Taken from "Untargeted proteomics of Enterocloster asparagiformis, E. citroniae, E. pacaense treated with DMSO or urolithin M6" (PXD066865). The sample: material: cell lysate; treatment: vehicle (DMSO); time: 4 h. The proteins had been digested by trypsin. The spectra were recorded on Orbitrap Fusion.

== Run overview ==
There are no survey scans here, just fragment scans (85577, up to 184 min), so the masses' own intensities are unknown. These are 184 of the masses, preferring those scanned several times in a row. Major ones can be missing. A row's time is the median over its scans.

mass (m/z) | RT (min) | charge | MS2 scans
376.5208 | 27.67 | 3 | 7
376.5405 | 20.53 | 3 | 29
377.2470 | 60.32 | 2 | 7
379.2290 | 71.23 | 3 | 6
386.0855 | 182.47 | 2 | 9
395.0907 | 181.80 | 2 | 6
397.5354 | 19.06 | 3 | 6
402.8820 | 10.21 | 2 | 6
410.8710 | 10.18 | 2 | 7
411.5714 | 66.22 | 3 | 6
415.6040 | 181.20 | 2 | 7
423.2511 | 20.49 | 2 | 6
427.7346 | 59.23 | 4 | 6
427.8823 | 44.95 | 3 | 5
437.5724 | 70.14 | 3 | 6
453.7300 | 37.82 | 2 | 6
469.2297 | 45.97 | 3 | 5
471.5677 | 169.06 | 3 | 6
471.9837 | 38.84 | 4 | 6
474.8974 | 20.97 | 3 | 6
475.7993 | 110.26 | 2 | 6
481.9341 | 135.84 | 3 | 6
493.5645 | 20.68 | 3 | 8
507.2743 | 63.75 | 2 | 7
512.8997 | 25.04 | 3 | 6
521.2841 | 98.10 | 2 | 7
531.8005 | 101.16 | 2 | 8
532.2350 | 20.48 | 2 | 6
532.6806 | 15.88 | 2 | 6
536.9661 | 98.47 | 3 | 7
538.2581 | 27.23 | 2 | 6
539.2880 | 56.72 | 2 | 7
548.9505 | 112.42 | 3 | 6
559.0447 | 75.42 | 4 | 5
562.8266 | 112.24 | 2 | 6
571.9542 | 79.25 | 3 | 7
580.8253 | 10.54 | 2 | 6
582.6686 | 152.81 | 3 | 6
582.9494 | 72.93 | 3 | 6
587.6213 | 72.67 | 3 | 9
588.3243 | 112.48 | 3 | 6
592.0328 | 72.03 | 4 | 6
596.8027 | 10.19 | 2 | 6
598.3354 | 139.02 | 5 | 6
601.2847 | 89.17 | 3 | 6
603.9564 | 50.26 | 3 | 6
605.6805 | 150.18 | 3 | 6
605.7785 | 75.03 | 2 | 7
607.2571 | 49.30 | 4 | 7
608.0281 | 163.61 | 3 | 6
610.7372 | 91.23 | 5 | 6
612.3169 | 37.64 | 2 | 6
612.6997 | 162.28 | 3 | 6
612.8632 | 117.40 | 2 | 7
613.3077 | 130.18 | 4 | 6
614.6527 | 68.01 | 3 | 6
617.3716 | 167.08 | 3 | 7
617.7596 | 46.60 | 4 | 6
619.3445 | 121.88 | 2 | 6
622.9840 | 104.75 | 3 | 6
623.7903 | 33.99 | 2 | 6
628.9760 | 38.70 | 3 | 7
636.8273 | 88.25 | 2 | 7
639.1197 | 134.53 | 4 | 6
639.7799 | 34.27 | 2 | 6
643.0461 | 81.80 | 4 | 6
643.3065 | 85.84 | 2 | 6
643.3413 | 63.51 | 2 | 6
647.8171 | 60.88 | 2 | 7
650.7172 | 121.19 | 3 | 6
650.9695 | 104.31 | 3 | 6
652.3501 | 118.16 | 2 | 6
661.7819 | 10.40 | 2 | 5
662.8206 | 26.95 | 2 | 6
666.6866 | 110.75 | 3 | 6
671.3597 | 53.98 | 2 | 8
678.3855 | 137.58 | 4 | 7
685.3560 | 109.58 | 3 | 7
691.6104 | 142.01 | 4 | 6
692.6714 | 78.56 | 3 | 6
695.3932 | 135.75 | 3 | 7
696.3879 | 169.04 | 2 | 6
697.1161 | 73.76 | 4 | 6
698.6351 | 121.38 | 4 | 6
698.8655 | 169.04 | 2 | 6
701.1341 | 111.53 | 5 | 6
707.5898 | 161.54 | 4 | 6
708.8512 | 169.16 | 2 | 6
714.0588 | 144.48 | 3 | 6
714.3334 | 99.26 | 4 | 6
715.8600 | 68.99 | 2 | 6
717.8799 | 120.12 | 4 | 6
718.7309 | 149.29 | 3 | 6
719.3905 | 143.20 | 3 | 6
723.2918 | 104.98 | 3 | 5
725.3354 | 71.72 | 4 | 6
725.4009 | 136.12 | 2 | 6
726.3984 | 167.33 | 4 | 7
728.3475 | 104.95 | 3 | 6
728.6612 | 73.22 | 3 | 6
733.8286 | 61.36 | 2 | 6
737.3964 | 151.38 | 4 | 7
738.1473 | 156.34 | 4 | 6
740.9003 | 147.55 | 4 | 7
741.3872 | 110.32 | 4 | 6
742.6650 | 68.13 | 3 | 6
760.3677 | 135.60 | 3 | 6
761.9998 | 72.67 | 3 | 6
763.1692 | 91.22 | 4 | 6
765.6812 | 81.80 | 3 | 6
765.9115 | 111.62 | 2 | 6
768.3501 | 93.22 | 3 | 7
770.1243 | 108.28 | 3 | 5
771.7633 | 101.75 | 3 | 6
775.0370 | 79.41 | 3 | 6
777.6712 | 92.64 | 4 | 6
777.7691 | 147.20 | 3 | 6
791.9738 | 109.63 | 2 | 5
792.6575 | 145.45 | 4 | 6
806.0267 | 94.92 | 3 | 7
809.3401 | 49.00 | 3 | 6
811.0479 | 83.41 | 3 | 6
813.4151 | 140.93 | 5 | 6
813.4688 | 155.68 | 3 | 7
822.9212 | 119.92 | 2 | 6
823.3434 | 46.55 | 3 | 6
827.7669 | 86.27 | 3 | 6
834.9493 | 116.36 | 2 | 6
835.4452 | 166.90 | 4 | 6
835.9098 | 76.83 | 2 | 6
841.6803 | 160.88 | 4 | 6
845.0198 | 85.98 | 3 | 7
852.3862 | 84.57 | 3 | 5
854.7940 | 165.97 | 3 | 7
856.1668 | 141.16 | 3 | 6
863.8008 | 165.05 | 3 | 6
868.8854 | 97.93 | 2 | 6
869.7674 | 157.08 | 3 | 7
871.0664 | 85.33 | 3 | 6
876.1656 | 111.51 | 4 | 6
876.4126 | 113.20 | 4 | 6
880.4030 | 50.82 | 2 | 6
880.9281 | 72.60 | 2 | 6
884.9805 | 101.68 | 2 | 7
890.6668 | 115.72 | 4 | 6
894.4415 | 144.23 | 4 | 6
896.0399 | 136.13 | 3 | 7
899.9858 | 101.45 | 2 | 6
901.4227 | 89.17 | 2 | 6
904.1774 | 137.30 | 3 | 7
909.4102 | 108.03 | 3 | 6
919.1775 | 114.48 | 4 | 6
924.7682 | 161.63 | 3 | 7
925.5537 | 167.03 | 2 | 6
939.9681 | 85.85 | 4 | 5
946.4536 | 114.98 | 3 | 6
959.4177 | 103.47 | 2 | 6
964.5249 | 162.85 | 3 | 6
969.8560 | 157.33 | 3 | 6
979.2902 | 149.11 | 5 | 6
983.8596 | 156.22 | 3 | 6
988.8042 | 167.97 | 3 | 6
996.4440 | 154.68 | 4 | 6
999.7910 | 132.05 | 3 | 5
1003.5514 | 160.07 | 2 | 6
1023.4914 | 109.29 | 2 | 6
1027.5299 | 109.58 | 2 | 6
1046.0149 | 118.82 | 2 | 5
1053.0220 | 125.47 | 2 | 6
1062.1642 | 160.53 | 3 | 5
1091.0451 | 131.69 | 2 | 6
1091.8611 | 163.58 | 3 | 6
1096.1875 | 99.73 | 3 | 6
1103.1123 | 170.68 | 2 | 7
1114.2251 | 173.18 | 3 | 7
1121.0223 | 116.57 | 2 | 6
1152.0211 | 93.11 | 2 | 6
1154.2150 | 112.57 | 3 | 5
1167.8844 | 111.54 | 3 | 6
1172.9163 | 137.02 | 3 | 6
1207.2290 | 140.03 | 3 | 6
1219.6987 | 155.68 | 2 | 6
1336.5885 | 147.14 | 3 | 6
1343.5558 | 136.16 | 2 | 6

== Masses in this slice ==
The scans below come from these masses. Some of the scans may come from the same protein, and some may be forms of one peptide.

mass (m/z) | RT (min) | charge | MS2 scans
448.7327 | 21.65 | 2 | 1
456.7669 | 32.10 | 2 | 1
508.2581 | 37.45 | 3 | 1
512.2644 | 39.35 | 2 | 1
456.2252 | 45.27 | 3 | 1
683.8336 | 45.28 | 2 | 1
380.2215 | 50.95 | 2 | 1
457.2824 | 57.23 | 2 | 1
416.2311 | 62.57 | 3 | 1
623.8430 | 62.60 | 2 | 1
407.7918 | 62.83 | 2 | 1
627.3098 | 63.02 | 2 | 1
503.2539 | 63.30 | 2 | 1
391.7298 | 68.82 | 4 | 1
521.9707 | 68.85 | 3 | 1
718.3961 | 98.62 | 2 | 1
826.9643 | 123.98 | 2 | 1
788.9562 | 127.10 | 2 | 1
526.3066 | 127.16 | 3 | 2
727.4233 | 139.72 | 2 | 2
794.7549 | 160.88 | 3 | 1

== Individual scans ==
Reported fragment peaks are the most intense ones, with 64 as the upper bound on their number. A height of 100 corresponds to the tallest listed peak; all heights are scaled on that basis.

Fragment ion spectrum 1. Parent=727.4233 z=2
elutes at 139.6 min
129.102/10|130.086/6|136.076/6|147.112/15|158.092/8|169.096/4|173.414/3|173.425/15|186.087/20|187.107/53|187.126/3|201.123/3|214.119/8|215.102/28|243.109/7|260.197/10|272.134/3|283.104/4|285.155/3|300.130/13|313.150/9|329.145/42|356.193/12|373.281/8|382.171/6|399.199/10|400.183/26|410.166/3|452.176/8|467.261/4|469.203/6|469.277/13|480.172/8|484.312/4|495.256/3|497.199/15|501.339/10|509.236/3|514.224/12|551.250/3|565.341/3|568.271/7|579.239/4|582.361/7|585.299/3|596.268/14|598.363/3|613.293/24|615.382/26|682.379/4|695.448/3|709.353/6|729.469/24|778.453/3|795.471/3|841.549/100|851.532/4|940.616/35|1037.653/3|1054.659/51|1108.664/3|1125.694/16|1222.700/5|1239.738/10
Ions assigned: y(1) 147.112; y(2) 260.197; y(3) 373.281; y(4) 501.339; y(5) 615.382; y(7) 841.549; y(8) 940.616; y(9) 1054.659; y(10) 1125.694; y(11) 1239.738; b(2) 215.102; b(3) 329.145; b(4) 400.183; b(5) 514.224; b(6) 613.293; y(1)-H2O 129.102; y(1)-NH3 130.086; y(4)-NH3 484.312; y(10)-NH3 1108.664; b(4)-H2O 382.171; b(5)-NH3 497.199; b(6)-NH3 596.268; b(7)-NH3 709.353; a(2) 187.107; a(6) 585.299; int(NA-CO) 158.092; int(NA) 186.087; int(VN) 214.119; int(NQ) 243.109; int(VNA) 285.155; int(NAN) 300.130; int(LNQ) 356.193; int(VNAN) 399.199; int(ILNQ) 469.277
Leading candidate: DVNANVILNQLLK - 99%

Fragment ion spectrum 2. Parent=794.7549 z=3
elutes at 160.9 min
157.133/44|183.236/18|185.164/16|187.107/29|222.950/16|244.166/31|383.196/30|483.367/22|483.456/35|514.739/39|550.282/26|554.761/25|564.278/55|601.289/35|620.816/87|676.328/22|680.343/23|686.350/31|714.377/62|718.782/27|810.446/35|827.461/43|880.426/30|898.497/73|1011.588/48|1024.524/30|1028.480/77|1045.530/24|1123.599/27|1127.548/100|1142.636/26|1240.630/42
Ions assigned: y(2) 244.166; y(3)²⁺ 187.107; y(5) 601.289; y(6) 714.377; y(7) 827.461; y(8) 898.497; y(9) 1011.588; y(10) 1142.636; b(9) 1028.480; b(9)²⁺ 514.739; b(10) 1127.548; b(10)²⁺ 564.278; b(11) 1240.630; b(11)²⁺ 620.816; b(12)²⁺ 686.350; y(7)-NH3 810.446
Leading candidate: HTQLQDTFGVIMLALINNEPK - 50%; alternatively HTQLQDTFGVIMLALIDNQPK - 45%

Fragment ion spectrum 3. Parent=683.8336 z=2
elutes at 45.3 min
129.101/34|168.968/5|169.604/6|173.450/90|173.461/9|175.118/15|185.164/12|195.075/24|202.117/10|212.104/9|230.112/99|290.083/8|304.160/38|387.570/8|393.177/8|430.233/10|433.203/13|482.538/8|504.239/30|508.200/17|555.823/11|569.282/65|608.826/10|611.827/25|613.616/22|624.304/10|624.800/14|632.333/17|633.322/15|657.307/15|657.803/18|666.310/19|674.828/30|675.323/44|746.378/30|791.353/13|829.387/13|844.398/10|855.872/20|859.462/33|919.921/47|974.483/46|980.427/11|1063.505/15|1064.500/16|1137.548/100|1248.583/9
Ions assigned: y(1) 175.118; y(2) 304.160; y(3) 433.203; y(4) 504.239; y(5) 632.333; y(6) 746.378; y(7) 859.462; y(7)²⁺ 430.233; y(8) 974.483; y(9) 1137.548; y(9)²⁺ 569.282; b(2) 230.112; b(3) 393.177; b(4) 508.200; b(9) 1063.505; y(10)-NH3 1248.583; y(10)-H2O²⁺ 624.304; y(10)-NH3²⁺ 624.800; b(2)-H2O 212.104; a(2) 202.117; prec-H2O²⁺ 674.828; prec-NH3²⁺ 675.323; b(9) isotope 1064.500
Leading candidate: TQYDLNKAEER - 99%

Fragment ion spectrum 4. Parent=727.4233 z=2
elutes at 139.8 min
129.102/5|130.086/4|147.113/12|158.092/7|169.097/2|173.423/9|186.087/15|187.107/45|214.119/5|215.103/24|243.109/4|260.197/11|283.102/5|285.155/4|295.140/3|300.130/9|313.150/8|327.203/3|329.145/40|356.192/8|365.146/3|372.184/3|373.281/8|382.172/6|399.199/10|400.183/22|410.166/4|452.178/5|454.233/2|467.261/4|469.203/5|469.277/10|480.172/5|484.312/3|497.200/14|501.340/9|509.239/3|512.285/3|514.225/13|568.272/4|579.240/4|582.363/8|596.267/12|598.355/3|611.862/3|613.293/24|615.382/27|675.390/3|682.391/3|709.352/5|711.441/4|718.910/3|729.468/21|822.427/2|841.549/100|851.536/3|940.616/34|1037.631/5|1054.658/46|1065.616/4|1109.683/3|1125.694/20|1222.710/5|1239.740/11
The same precursor as scan 1 and at about the same time. Recurring here: scan 1's y(3), y(4), y(5), y(7), y(8), y(9), y(10) and y(11).
Ions assigned: y(1) 147.113; y(2) 260.197; y(3) 373.281; y(4) 501.340; y(5) 615.382; y(7) 841.549; y(8) 940.616; y(9) 1054.658; y(10) 1125.694; y(11) 1239.740; b(2) 215.103; b(3) 329.145; b(4) 400.183; b(5) 514.225; b(6) 613.293; y(1)-H2O 129.102; y(1)-NH3 130.086; y(4)-NH3 484.312; y(5)-NH3 598.355; y(6)-NH3 711.441; y(9)-NH3 1037.631; y(11)-NH3 1222.710; y(11)-NH3²⁺ 611.862; b(4)-H2O 382.172; b(5)-NH3 497.200; b(6)-NH3 596.267; b(7)-NH3 709.352; b(8)-NH3 822.427; a(2) 187.107; a(4) 372.184; prec-NH3²⁺ 718.910; int(NA-CO) 158.092; int(NA) 186.087; int(VN) 214.119; int(NQ) 243.109; int(VNA) 285.155; int(NAN) 300.130; int(NVI) 327.203; int(LNQ) 356.192; int(VNAN) 399.199; int(ILNQ) 469.277
Leading candidate: DVNANVILNQLLK - 99%

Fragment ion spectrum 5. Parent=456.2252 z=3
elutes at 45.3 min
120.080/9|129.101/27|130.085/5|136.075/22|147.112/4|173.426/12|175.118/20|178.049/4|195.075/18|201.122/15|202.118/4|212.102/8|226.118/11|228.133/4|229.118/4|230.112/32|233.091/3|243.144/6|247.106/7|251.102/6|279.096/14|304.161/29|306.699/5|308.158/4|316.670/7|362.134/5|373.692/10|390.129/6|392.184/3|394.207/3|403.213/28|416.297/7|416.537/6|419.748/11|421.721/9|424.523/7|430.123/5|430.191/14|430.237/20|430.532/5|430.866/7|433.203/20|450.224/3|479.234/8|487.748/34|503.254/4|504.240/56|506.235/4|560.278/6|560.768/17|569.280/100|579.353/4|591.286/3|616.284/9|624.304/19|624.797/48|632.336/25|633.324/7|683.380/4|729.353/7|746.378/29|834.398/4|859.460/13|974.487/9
Same neutral mass as scan 3, in a different charge state and at about the same time. Recurring here: that scan's y(3), y(4), y(5), y(6), y(7), y(7)²⁺, y(8) and y(9)²⁺.
Ions assigned: y(1) 175.118; y(2) 304.161; y(3) 433.203; y(4) 504.240; y(5) 632.336; y(5)²⁺ 316.670; y(6) 746.378; y(6)²⁺ 373.692; y(7) 859.460; y(7)²⁺ 430.237; y(8) 974.487; y(8)²⁺ 487.748; y(9)²⁺ 569.280; b(2) 230.112; y(5)-NH3²⁺ 308.158; y(6)-NH3 729.353; y(7)-NH3²⁺ 421.721; y(8)-NH3²⁺ 479.234; y(9)-H2O²⁺ 560.278; y(9)-NH3²⁺ 560.768; y(10)-H2O²⁺ 624.304; y(10)-NH3²⁺ 624.797; b(2)-H2O 212.102; a(2) 202.118; prec-H2O³⁺ 450.224; int(DL-CO) 201.122; int(LN) 228.133; int(DL) 229.118; int(NK) 243.144; int(YD-CO) 251.102; int(YD) 279.096; Imm-Y 136.075
Leading candidate: TQYDLNKAEER - 99%

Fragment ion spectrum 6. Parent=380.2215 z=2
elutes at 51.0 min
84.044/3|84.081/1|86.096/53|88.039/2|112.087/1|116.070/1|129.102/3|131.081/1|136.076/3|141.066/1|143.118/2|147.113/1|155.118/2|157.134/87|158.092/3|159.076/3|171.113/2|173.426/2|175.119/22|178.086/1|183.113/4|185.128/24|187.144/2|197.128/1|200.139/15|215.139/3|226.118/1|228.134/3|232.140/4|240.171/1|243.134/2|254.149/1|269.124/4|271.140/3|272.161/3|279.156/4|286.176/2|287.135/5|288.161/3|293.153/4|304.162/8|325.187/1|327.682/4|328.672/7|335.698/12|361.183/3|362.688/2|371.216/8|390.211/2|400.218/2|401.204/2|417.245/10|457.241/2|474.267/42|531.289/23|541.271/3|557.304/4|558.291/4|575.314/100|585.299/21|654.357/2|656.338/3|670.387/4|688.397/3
Ions assigned: y(1) 175.119; y(2) 304.162; y(3) 417.245; y(4) 474.267; y(5) 575.314; y(5)²⁺ 288.161; y(6) 688.397; b(2) 185.128; b(3) 286.176; y(1)-NH3 158.092; y(2)-NH3 287.135; y(3)-NH3 400.218; y(4)-NH3 457.241; y(5)-H2O 557.304; y(5)-NH3 558.291; y(5)-H2O²⁺ 279.156; y(6)-H2O 670.387; y(6)-H2O²⁺ 335.698; b(4)-H2O 325.187; a(2) 157.134; prec-H2O²⁺ 371.216; int(TG-CO) 131.081; int(TG-H2O) 141.066; int(GL-CO) 143.118; int(TG) 159.076; int(GL) 171.113; int(LT-CO) 187.144; int(LT-H2O) 197.128; int(LT) 215.139; int(LE) 243.134; int(LTG-H2O) 254.149; int(LTG) 272.161; int(TGLE) 401.204; Imm-E-H2O 84.044; Imm-L/I 86.096; Imm-R-NH3 112.087
Leading candidate: ALTGLER - 95%

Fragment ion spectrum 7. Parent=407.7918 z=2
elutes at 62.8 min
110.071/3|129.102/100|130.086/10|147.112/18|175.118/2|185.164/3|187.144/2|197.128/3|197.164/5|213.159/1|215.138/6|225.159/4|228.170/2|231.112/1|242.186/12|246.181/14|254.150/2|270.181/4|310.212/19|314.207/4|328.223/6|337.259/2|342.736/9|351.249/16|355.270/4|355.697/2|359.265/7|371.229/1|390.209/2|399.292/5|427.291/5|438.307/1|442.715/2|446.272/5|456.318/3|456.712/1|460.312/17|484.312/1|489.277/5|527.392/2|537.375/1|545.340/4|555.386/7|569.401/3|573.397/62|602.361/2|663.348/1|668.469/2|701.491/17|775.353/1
Ions assigned: y(1) 147.112; y(2) 246.181; y(3) 359.265; y(4) 460.312; y(5) 573.397; y(6) 701.491; y(6)²⁺ 351.249; b(2) 242.186; b(3) 355.270; b(4) 456.318; b(5) 569.401; b(6) 668.469; y(1)-H2O 129.102; y(1)-NH3 130.086; y(2)-H2O 228.170; y(5)-H2O 555.386; y(6)-NH3²⁺ 342.736; b(2)-NH3 225.159; b(3)-H2O 337.259; b(4)-H2O 438.307; int(LV-CO) 185.164; int(IT-CO) 187.144; int(IT-H2O) 197.128; int(LV) 213.159; int(IT) 215.138; int(ITL-H2O) 310.212; int(TLV) 314.207; int(ITL) 328.223; int(ITLV) 427.291
Leading candidate: LKITLVK - 90%

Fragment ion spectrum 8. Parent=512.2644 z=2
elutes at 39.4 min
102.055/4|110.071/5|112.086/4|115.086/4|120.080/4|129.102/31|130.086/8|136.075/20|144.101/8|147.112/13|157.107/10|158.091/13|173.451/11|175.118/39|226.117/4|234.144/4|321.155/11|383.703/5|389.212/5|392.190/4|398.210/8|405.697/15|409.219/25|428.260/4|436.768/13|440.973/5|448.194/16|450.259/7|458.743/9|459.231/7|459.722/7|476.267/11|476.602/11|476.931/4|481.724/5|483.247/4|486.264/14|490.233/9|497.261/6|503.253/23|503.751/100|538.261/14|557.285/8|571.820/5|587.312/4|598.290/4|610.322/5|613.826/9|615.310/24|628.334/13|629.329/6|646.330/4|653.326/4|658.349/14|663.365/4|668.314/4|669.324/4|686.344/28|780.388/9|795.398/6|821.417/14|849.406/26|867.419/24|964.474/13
Ions assigned: y(1) 175.118; y(3) 409.219; y(4) 538.261; y(6) 780.388; y(7) 867.419; b(4) 486.264; b(5) 615.310; b(6) 686.344; b(7) 849.406; y(1)-H2O 157.107; y(1)-NH3 158.091; y(2)-NH3 321.155; y(3)-NH3 392.190; b(5)-NH3 598.290; b(6)-NH3 669.324; a(5) 587.312; a(6) 658.349; a(7) 821.417; prec-H2O²⁺ 503.253; prec-NH3²⁺ 503.751; Imm-E 102.055; Imm-R-NH3 112.086; Imm-Y 136.075
Leading candidate: RSIEEAYR - 99%

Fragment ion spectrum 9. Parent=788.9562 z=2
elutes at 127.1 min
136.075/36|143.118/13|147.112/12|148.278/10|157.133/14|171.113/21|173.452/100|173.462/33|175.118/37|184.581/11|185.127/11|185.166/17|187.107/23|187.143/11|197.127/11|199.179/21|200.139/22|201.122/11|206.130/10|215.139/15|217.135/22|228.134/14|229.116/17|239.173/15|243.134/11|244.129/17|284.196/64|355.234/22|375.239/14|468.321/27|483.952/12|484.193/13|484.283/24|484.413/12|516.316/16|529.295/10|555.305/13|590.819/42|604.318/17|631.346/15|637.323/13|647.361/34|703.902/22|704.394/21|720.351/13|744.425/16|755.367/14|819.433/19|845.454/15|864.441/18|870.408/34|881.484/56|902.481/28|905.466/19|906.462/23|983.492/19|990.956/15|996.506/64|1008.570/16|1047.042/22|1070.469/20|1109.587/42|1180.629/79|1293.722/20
Ions assigned: y(1) 175.118; y(4) 516.316; y(5) 631.346; y(6) 744.425; y(7) 881.484; y(8) 996.506; y(9) 1109.587; y(9)²⁺ 555.305; y(10) 1180.629; y(10)²⁺ 590.819; y(11) 1293.722; y(11)²⁺ 647.361; y(12)²⁺ 703.902; b(2) 171.113; b(3) 284.196; b(5) 468.321; a(2) 143.118; int(IA-CO) 157.133; int(IA) 185.127; int(LD-CO) 201.122; int(LD) 229.116
Leading candidate: GLLIALDHIDEVIR - 99%

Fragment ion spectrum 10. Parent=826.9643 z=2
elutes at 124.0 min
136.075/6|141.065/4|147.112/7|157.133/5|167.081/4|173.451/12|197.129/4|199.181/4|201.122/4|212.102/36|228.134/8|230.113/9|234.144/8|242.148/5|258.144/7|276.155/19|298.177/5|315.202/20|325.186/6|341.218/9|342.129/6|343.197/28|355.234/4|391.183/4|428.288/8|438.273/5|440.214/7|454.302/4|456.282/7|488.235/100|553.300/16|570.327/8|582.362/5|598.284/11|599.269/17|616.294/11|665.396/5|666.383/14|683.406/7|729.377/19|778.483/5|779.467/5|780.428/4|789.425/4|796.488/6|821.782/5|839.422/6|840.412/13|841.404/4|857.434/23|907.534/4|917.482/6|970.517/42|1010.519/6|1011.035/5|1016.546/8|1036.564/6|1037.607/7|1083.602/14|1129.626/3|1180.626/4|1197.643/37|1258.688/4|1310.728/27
Ions assigned: y(1) 147.112; y(2) 276.155; y(3) 391.183; y(4) 488.235; y(5) 616.294; y(6) 729.377; y(7) 857.434; y(8) 970.517; y(9) 1083.602; y(10) 1197.643; y(11) 1310.728; b(3) 230.113; b(4) 343.197; b(5) 456.282; b(6) 570.327; b(7) 683.406; b(8) 796.488; y(2)-H2O 258.144; y(5)-H2O 598.284; y(5)-NH3 599.269; y(7)-H2O 839.422; y(7)-NH3 840.412; y(10)-NH3 1180.626; b(2)-H2O 141.065; b(3)-H2O 212.102; b(4)-H2O 325.186; b(5)-H2O 438.273; b(6)-NH3 553.300; b(7)-H2O 665.396; b(7)-NH3 666.383; b(8)-H2O 778.483; b(8)-NH3 779.467; a(4) 315.202; a(5) 428.288; int(IN) 228.134; int(LQ) 242.148; int(IIN) 341.218; int(PDE) 342.129; int(LLQ) 355.234; int(IINL) 454.302
Leading candidate: GTAIINLLQLQPDEK - 99%

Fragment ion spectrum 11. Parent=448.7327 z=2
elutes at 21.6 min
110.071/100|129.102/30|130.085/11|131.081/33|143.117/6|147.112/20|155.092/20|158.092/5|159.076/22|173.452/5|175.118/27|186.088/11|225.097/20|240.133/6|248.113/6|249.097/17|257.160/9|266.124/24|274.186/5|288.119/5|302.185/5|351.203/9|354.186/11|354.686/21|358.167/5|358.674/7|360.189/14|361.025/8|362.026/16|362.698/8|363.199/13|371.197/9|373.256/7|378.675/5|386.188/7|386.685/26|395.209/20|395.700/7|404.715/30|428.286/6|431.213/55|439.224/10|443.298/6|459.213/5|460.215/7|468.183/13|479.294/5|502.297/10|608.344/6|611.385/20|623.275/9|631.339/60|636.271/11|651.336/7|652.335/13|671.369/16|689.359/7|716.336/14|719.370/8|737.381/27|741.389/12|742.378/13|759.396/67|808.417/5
Ions assigned: y(1) 175.118; y(2) 274.186; y(3) 373.256; y(4) 502.297; y(5) 631.339; y(6) 759.396; b(2) 266.124; b(5) 623.275; y(1)-NH3 158.092; y(2)-NH3 257.160; y(6)-H2O 741.389; y(6)-H2O²⁺ 371.197; b(2)-H2O 248.113; b(2)-NH3 249.097; Imm-H 110.071
Leading candidate: HQEEVVR - 99%
Further peaks fit a co-eluting peptide: SAEEKGFK, 2+, precursor 448.23. Ions: y(1) 147.112; b(2) 159.076; b(3) 288.119; y(3) 351.203; y(4) 479.294; y(6) 737.381; y(7) 808.417

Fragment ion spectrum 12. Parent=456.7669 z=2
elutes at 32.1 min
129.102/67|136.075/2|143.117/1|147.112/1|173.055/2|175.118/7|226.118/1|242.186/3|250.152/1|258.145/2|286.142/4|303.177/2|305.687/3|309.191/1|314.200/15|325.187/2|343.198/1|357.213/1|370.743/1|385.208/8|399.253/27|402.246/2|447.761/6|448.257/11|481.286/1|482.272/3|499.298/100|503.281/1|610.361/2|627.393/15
Ions assigned: y(1) 175.118; y(2) 303.177; y(3) 402.246; y(4) 499.298; y(4)²⁺ 250.152; y(5) 627.393; y(5)²⁺ 314.200; y(6)²⁺ 370.743; y(7)²⁺ 399.253; b(2) 173.055; b(3) 286.142; b(6) 610.361; y(4)-H2O 481.286; y(4)-NH3 482.272; a(3) 258.145; prec-H2O²⁺ 447.761; prec-NH3²⁺ 448.257; int(LK) 242.186; int(PVQ) 325.187
Leading candidate: DGLKPVQR - 99%

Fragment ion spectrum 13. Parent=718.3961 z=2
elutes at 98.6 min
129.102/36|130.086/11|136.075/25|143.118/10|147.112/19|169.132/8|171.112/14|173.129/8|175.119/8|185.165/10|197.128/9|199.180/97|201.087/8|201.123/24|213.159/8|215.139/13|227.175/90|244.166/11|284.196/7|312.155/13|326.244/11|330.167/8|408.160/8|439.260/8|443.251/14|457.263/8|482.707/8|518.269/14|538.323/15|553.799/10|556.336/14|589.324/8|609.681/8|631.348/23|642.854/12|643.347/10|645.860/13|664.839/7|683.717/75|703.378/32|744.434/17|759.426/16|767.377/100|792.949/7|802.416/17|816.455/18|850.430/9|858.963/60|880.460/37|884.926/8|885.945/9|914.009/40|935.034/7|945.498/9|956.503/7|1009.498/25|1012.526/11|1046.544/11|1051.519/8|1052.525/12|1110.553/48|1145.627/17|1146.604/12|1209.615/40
Ions assigned: y(1) 147.112; y(6) 767.377; y(7) 880.460; y(8) 1009.498; y(9) 1110.553; y(10) 1209.615; b(2) 227.175; b(3) 326.244; b(5) 556.336; y(1)-H2O 129.102; y(1)-NH3 130.086; y(6)-CH4SO 703.378; y(8)-CH4SO 945.498; y(10)-CH4SO 1145.627; b(5)-H2O 538.323; a(2) 199.180; int(VT-CO) 173.129; int(IV-CO) 185.165; int(VT) 201.123; int(IV) 213.159; int(VTE-H2O) 312.155; int(VTE) 330.167; int(PYM(+15.99)) 408.160; int(IVTE) 443.251; Imm-Y 136.075
Leading candidate: IIVTELPYM(+15.99)VNK - 99%

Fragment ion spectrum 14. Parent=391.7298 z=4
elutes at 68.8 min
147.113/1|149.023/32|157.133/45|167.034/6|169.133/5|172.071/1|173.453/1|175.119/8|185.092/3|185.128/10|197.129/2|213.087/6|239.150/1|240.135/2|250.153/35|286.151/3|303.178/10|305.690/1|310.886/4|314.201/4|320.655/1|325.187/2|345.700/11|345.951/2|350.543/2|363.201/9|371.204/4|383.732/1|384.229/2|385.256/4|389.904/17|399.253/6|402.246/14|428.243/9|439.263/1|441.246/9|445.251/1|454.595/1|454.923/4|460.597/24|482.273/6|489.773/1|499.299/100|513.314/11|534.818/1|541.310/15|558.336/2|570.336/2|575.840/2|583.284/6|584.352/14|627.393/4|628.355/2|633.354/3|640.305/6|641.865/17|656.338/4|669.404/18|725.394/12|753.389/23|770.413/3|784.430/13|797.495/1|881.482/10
Against scan 12, this peptide measures about 651.37 Da heavier. Recurring here: that scan's y(1), y(2), y(3), y(4), y(4)²⁺, y(5), y(5)²⁺ and y(7)²⁺.
Ions assigned: y(1) 175.119; y(2) 303.178; y(3) 402.246; y(4) 499.299; y(4)²⁺ 250.153; y(5) 627.393; y(5)²⁺ 314.201; y(7) 797.495; y(7)²⁺ 399.253; y(9)²⁺ 534.818; y(10)²⁺ 584.352; y(10)³⁺ 389.904; y(11)²⁺ 641.865; y(11)³⁺ 428.243; y(12)³⁺ 460.597; y(12)⁴⁺ 345.700; b(2) 185.128; y(2)-NH3 286.151; y(4)-NH3 482.273; y(5)-NH3²⁺ 305.690; y(10)-NH3²⁺ 575.840; y(11)-NH3²⁺ 633.354; a(2) 157.133; int(PV-CO) 169.133; int(PD-CO) 185.092; int(PV) 197.129; int(PD) 213.087; int(PVQ) 325.187; int(DVR) 371.204; int(PDVRD) 583.284; int(PDVRDG) 640.305; y(12)⁴⁺ isotope 345.951
Leading candidate: ALPDVRDGLKPVQR - 99%

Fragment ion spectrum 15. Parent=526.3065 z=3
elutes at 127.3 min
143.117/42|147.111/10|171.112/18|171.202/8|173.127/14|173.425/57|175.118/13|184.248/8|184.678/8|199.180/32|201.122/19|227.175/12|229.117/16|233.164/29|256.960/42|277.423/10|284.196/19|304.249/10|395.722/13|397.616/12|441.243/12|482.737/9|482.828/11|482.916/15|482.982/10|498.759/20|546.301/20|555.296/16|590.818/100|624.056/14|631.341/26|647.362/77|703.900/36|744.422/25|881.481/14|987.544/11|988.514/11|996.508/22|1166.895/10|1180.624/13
The same neutral mass as scan 9, in a different charge state and at about the same time. The peaks in common include that scan's y(6), y(7), y(8), y(9)²⁺, y(10), y(10)²⁺, y(11)²⁺ and y(12)²⁺.
Ions assigned: y(1) 175.118; y(5) 631.341; y(6) 744.422; y(7) 881.481; y(7)²⁺ 441.243; y(8) 996.508; y(8)²⁺ 498.759; y(9)²⁺ 555.296; y(10) 1180.624; y(10)²⁺ 590.818; y(11)²⁺ 647.362; y(12)²⁺ 703.900; b(2) 171.112; b(3) 284.196; a(2) 143.117; int(LL-CO) 199.180; int(LD-CO) 201.122; int(LL) 227.175; int(LD) 229.117
Leading candidate: GLLIALDHIDEVIR - 99%

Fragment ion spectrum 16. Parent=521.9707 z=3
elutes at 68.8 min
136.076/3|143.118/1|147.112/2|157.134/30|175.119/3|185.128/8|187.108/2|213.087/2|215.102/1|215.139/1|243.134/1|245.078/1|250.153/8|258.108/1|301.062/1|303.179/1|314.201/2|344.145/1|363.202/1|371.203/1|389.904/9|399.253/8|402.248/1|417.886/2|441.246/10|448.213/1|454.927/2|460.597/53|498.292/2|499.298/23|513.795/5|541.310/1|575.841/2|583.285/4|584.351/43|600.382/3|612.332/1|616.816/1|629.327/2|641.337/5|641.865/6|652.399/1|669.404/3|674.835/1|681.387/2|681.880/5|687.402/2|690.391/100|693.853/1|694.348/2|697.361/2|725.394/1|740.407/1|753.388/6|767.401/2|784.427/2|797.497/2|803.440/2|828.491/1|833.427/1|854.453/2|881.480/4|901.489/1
The same neutral mass as scan 14, at another charge and at about the same time. Shared peaks include that scan's y(4), y(4)²⁺, y(5)²⁺, y(7), y(7)²⁺, y(10)²⁺, y(11)²⁺ and y(12)³⁺.
Ions assigned: y(1) 175.119; y(2) 303.179; y(3) 402.248; y(4) 499.298; y(4)²⁺ 250.153; y(5)²⁺ 314.201; y(7) 797.497; y(7)²⁺ 399.253; y(10)²⁺ 584.351; y(11)²⁺ 641.865; y(12)²⁺ 690.391; y(12)³⁺ 460.597; y(13)³⁺ 498.292; b(2) 185.128; b(7) 767.401; y(10)-NH3²⁺ 575.841; y(12)-H2O²⁺ 681.387; y(12)-NH3²⁺ 681.880; a(2) 157.134; int(DV-CO) 187.108; int(PD) 213.087; int(DV) 215.102; int(DVR) 371.203; int(PDVRD) 583.285
Leading candidate: ALPDVRDGLKPVQR - 99%

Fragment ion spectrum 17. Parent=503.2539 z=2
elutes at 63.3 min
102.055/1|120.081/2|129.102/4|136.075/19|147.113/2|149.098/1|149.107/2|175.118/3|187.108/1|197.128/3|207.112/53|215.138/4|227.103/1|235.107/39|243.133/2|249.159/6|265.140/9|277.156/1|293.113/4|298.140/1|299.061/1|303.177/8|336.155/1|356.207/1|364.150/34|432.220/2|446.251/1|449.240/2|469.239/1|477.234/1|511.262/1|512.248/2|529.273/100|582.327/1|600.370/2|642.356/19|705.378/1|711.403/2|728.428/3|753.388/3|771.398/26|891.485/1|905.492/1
Ions assigned: y(1) 175.118; y(3) 303.177; y(4) 432.220; y(5) 529.273; y(5)²⁺ 265.140; y(6) 642.356; y(7) 771.398; b(2) 235.107; b(3) 364.150; b(4) 477.234; y(5)-H2O 511.262; y(5)-NH3 512.248; y(7)-H2O 753.388; a(2) 207.112; a(3) 336.155; a(4) 449.240; int(EI-CO) 215.138; int(PE) 227.103; int(EI) 243.133; int(YE) 293.113; int(PEA) 298.140; Imm-E 102.055; Imm-Y 136.075
Leading candidate: AYEIPEAGR - 99%

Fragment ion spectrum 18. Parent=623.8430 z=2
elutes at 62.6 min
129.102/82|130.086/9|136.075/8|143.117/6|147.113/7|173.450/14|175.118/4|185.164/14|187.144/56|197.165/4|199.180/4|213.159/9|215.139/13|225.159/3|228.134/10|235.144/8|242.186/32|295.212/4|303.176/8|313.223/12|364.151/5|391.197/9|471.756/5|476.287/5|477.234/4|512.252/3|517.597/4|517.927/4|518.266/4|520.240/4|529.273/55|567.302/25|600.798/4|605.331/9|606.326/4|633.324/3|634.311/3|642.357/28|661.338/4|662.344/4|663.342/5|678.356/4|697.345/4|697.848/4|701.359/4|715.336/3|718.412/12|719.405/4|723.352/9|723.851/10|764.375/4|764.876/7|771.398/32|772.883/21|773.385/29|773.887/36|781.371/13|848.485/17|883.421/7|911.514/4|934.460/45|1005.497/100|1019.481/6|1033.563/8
Against scan 17, the neutral mass is about 241.18 Da heavier. Recurring here: that scan's y(1), y(3), y(5), y(6) and y(7). Moved by the same mass: that scan's b(2) to 476.287 (b(4) here), b(3) to 605.331 (b(5) here), b(4) to 718.412 (b(6) here).
Ions assigned: y(1) 175.118; y(3) 303.176; y(5) 529.273; y(6) 642.357; y(7) 771.398; y(8) 934.460; y(9) 1005.497; y(10)²⁺ 567.302; b(2) 242.186; b(3) 313.223; b(4) 476.287; b(5) 605.331; b(6) 718.412; y(5)-NH3 512.252; b(2)-NH3 225.159; b(3)-H2O 295.212; int(AYE) 364.151; int(AYEI) 477.234; Imm-Y 136.075
Leading candidate: LKAYEIPEAGR - 99%

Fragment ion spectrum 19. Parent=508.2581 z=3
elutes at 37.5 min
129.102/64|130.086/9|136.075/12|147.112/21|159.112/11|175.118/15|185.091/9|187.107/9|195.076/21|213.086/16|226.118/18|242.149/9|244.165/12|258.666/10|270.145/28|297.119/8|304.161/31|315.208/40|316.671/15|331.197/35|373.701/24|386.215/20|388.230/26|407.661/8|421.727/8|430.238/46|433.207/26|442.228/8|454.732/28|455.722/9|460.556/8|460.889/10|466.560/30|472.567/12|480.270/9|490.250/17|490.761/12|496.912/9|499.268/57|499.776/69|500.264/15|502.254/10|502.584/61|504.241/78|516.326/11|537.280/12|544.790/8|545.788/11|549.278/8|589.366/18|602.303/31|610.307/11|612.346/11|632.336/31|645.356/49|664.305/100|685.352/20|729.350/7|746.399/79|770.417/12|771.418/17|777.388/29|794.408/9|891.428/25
Against scan 5, the neutral mass is about 156.10 Da heavier. Recurring here: scan 5's y(1), y(2), y(3), y(4), y(5), y(5)²⁺ and y(7)²⁺. Shifted by that mass: that scan's b(2) to 386.215 (b(3) here).
Ions assigned: y(1) 175.118; y(2) 304.161; y(3) 433.207; y(4) 504.241; y(5) 632.336; y(5)²⁺ 316.671; y(7)²⁺ 430.238; b(3) 386.215; b(4) 549.278; b(5) 664.305; b(6) 777.388; b(7) 891.428; b(9)²⁺ 545.788; b(10)²⁺ 610.307; y(6)-NH3 729.350; prec-H2O³⁺ 502.254; prec-NH3³⁺ 502.584; Imm-Y 136.075
Leading candidate: RTQYDLNKAEER - 99%

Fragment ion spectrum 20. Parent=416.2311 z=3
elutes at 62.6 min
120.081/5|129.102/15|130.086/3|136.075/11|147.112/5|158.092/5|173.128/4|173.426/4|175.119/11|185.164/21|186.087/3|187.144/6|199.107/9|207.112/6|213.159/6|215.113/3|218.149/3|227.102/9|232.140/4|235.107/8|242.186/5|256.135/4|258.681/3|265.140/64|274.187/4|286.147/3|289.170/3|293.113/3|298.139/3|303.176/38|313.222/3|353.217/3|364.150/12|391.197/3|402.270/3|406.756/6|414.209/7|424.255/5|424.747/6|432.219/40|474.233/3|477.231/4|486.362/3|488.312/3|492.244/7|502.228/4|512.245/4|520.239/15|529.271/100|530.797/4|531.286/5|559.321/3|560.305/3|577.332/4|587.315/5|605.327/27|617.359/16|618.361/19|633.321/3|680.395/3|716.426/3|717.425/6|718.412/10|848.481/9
The same neutral mass as scan 18, in a different charge state and at about the same time. The peaks in common include that scan's b(2), b(3), b(5), b(6), y(1), y(3) and y(5).
Ions assigned: y(1) 175.119; y(2) 232.140; y(3) 303.176; y(4) 432.219; y(5) 529.271; y(5)²⁺ 265.140; b(2) 242.186; b(3) 313.222; b(5) 605.327; b(6) 718.412; y(1)-NH3 158.092; y(2)-NH3 215.113; y(3)-NH3 286.147; y(4)-H2O 414.209; y(5)-NH3 512.245; y(5)-H2O²⁺ 256.135; b(5)-H2O 587.315; a(5) 577.332; int(PE-CO) 199.107; int(AY-CO) 207.112; int(PE) 227.102; int(AY) 235.107; int(YE) 293.113; int(PEA) 298.139; int(AYE) 364.150; int(AYEI) 477.231; int(KAYE) 492.244; Imm-Y 136.075
Leading candidate: LKAYEIPEAGR - 99%

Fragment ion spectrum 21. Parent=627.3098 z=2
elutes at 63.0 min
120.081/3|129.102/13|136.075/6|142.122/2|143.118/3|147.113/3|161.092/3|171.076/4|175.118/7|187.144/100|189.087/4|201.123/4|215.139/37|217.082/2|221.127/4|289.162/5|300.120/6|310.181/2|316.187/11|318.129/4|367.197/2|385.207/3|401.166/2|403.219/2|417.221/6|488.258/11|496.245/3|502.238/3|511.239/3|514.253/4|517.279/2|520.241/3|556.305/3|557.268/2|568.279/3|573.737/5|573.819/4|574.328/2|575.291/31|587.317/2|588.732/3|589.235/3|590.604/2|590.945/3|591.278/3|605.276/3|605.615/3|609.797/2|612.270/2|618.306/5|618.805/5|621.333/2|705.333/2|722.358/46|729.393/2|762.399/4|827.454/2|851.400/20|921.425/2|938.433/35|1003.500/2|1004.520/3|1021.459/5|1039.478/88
Ions assigned: y(1) 175.118; y(2) 289.162; y(3) 417.221; y(4) 488.258; y(5) 575.291; y(6) 722.358; y(7) 851.400; y(8) 938.433; y(9) 1039.478; y(9)²⁺ 520.241; b(2) 215.139; b(3) 316.187; b(4) 403.219; y(6)-NH3 705.333; y(9)-H2O²⁺ 511.239; b(4)-H2O 385.207; b(5)-H2O 514.253; a(2) 187.144; prec-H2O²⁺ 618.306; int(TS-CO) 161.092; int(TS-H2O) 171.076; int(TS) 189.087; int(SE) 217.082; int(TSE-H2O) 300.120; int(TSE) 318.129; Imm-F 120.081; prec-H2O²⁺ isotope 618.805
Leading candidate: TITSEFSAQNR - 99%

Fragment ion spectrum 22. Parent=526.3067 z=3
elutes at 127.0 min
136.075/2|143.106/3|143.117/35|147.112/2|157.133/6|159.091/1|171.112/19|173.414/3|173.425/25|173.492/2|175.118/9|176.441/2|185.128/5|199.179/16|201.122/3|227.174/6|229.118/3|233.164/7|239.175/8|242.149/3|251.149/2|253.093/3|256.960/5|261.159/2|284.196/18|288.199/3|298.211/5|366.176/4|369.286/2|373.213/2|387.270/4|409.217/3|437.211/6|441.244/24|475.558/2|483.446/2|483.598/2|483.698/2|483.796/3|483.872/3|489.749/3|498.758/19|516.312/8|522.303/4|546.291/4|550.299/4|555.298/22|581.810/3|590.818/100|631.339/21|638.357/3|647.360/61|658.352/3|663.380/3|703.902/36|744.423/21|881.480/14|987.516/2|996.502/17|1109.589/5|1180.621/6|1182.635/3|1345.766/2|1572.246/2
Same neutral mass as scan 9, in a different charge state and at about the same time. Recurring here: that scan's y(7), y(8), y(9), y(9)²⁺, y(10), y(10)²⁺, y(11)²⁺ and y(12)²⁺.
Ions assigned: y(1) 175.118; y(2) 288.199; y(3) 387.270; y(4) 516.312; y(5) 631.339; y(6) 744.423; y(7) 881.480; y(7)²⁺ 441.244; y(8) 996.502; y(8)²⁺ 498.758; y(9) 1109.589; y(9)²⁺ 555.298; y(10) 1180.621; y(10)²⁺ 590.818; y(11)²⁺ 647.360; y(12)²⁺ 703.902; b(2) 171.112; b(3) 284.196; y(8)-H2O²⁺ 489.749; y(9)-H2O²⁺ 546.291; y(10)-H2O²⁺ 581.810; y(11)-H2O²⁺ 638.357; a(2) 143.117; int(IA-CO) 157.133; int(IA) 185.128; int(LL-CO) 199.179; int(LD-CO) 201.122; int(LL) 227.174; int(LD) 229.118; int(HI) 251.149; int(DH) 253.093; int(LIA) 298.211; int(LDH) 366.176; int(ALDH) 437.211
Leading candidate: GLLIALDHIDEVIR - 99%

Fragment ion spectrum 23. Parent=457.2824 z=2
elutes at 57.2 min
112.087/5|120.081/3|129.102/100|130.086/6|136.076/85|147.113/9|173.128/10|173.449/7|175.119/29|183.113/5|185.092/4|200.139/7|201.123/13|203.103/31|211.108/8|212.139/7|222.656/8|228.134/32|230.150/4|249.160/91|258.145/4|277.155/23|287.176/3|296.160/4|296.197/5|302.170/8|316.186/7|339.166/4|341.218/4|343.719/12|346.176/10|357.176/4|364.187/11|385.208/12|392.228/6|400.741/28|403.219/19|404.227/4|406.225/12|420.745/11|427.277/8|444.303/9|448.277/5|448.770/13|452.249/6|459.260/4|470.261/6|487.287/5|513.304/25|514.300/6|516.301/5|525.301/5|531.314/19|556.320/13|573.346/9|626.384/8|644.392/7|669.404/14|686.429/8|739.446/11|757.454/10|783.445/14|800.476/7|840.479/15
Ions assigned: y(1) 175.119; y(3) 444.303; y(4) 573.346; y(4)²⁺ 287.176; y(5) 686.429; y(5)²⁺ 343.719; y(6) 800.476; y(6)²⁺ 400.741; b(2) 228.134; b(3) 341.218; b(4) 470.261; b(6) 739.446; y(3)-NH3 427.277; y(4)-NH3 556.320; y(5)-NH3 669.404; y(6)-NH3 783.445; y(6)-NH3²⁺ 392.228; b(2)-NH3 211.108; b(4)-H2O 452.249; a(2) 200.139; prec-H2O²⁺ 448.277; prec-NH3²⁺ 448.770; int(NIE-H2O) 339.166; int(NIE) 357.176; Imm-R-NH3 112.087
Leading candidate: INIELRR - 80%

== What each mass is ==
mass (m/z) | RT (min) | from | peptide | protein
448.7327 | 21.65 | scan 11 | HQEEVVR | gyrA
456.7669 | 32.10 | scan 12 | DGLKPVQR | gyrA
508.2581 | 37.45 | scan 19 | RTQYDLNKAEER | gyrA
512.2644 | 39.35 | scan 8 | RSIEEAYR | gyrA
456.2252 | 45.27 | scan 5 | TQYDLNKAEER | gyrA
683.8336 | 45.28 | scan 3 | TQYDLNKAEER | gyrA
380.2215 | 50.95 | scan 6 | ALTGLER | gyrA
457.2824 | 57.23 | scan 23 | INIELRR (uncertain) | gyrA, if the peptide is right
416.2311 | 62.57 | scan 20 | LKAYEIPEAGR | gyrA
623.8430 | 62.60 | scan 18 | LKAYEIPEAGR | gyrA
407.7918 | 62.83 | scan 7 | LKITLVK | -
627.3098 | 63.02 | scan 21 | TITSEFSAQNR | gyrA
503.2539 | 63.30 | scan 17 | AYEIPEAGR | gyrA
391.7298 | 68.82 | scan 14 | ALPDVRDGLKPVQR | gyrA
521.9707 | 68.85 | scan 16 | ALPDVRDGLKPVQR | gyrA
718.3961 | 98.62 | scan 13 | IIVTELPYM(+15.99)VNK | gyrA
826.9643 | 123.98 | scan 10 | GTAIINLLQLQPDEK | gyrA
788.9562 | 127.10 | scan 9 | GLLIALDHIDEVIR | gyrA
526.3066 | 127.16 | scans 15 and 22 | GLLIALDHIDEVIR | gyrA
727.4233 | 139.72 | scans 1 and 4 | DVNANVILNQLLK | gyrA
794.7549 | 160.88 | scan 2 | HTQLQDTFGVIMLALINNEPK (uncertain) | gyrA, if the peptide is right

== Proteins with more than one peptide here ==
- Scans 1, 3, 4, 5, 6, 8, 9, 10, 11, 12, 13, 14, 15, 16, 17, 18, 19, 20, 21 and 22: 14 peptides of DNA gyrase subunit A (gyrA, A0A3E2V1J4, Enterocloster citroniae). These scans cover residues 34-47, 233-240, 264-275, 315-327, 362-368, 370-381, 387-400, 436-442, 572-582, 586-600 and 726-736 of its 848 residues. Scans 2 and 23 may belong here too.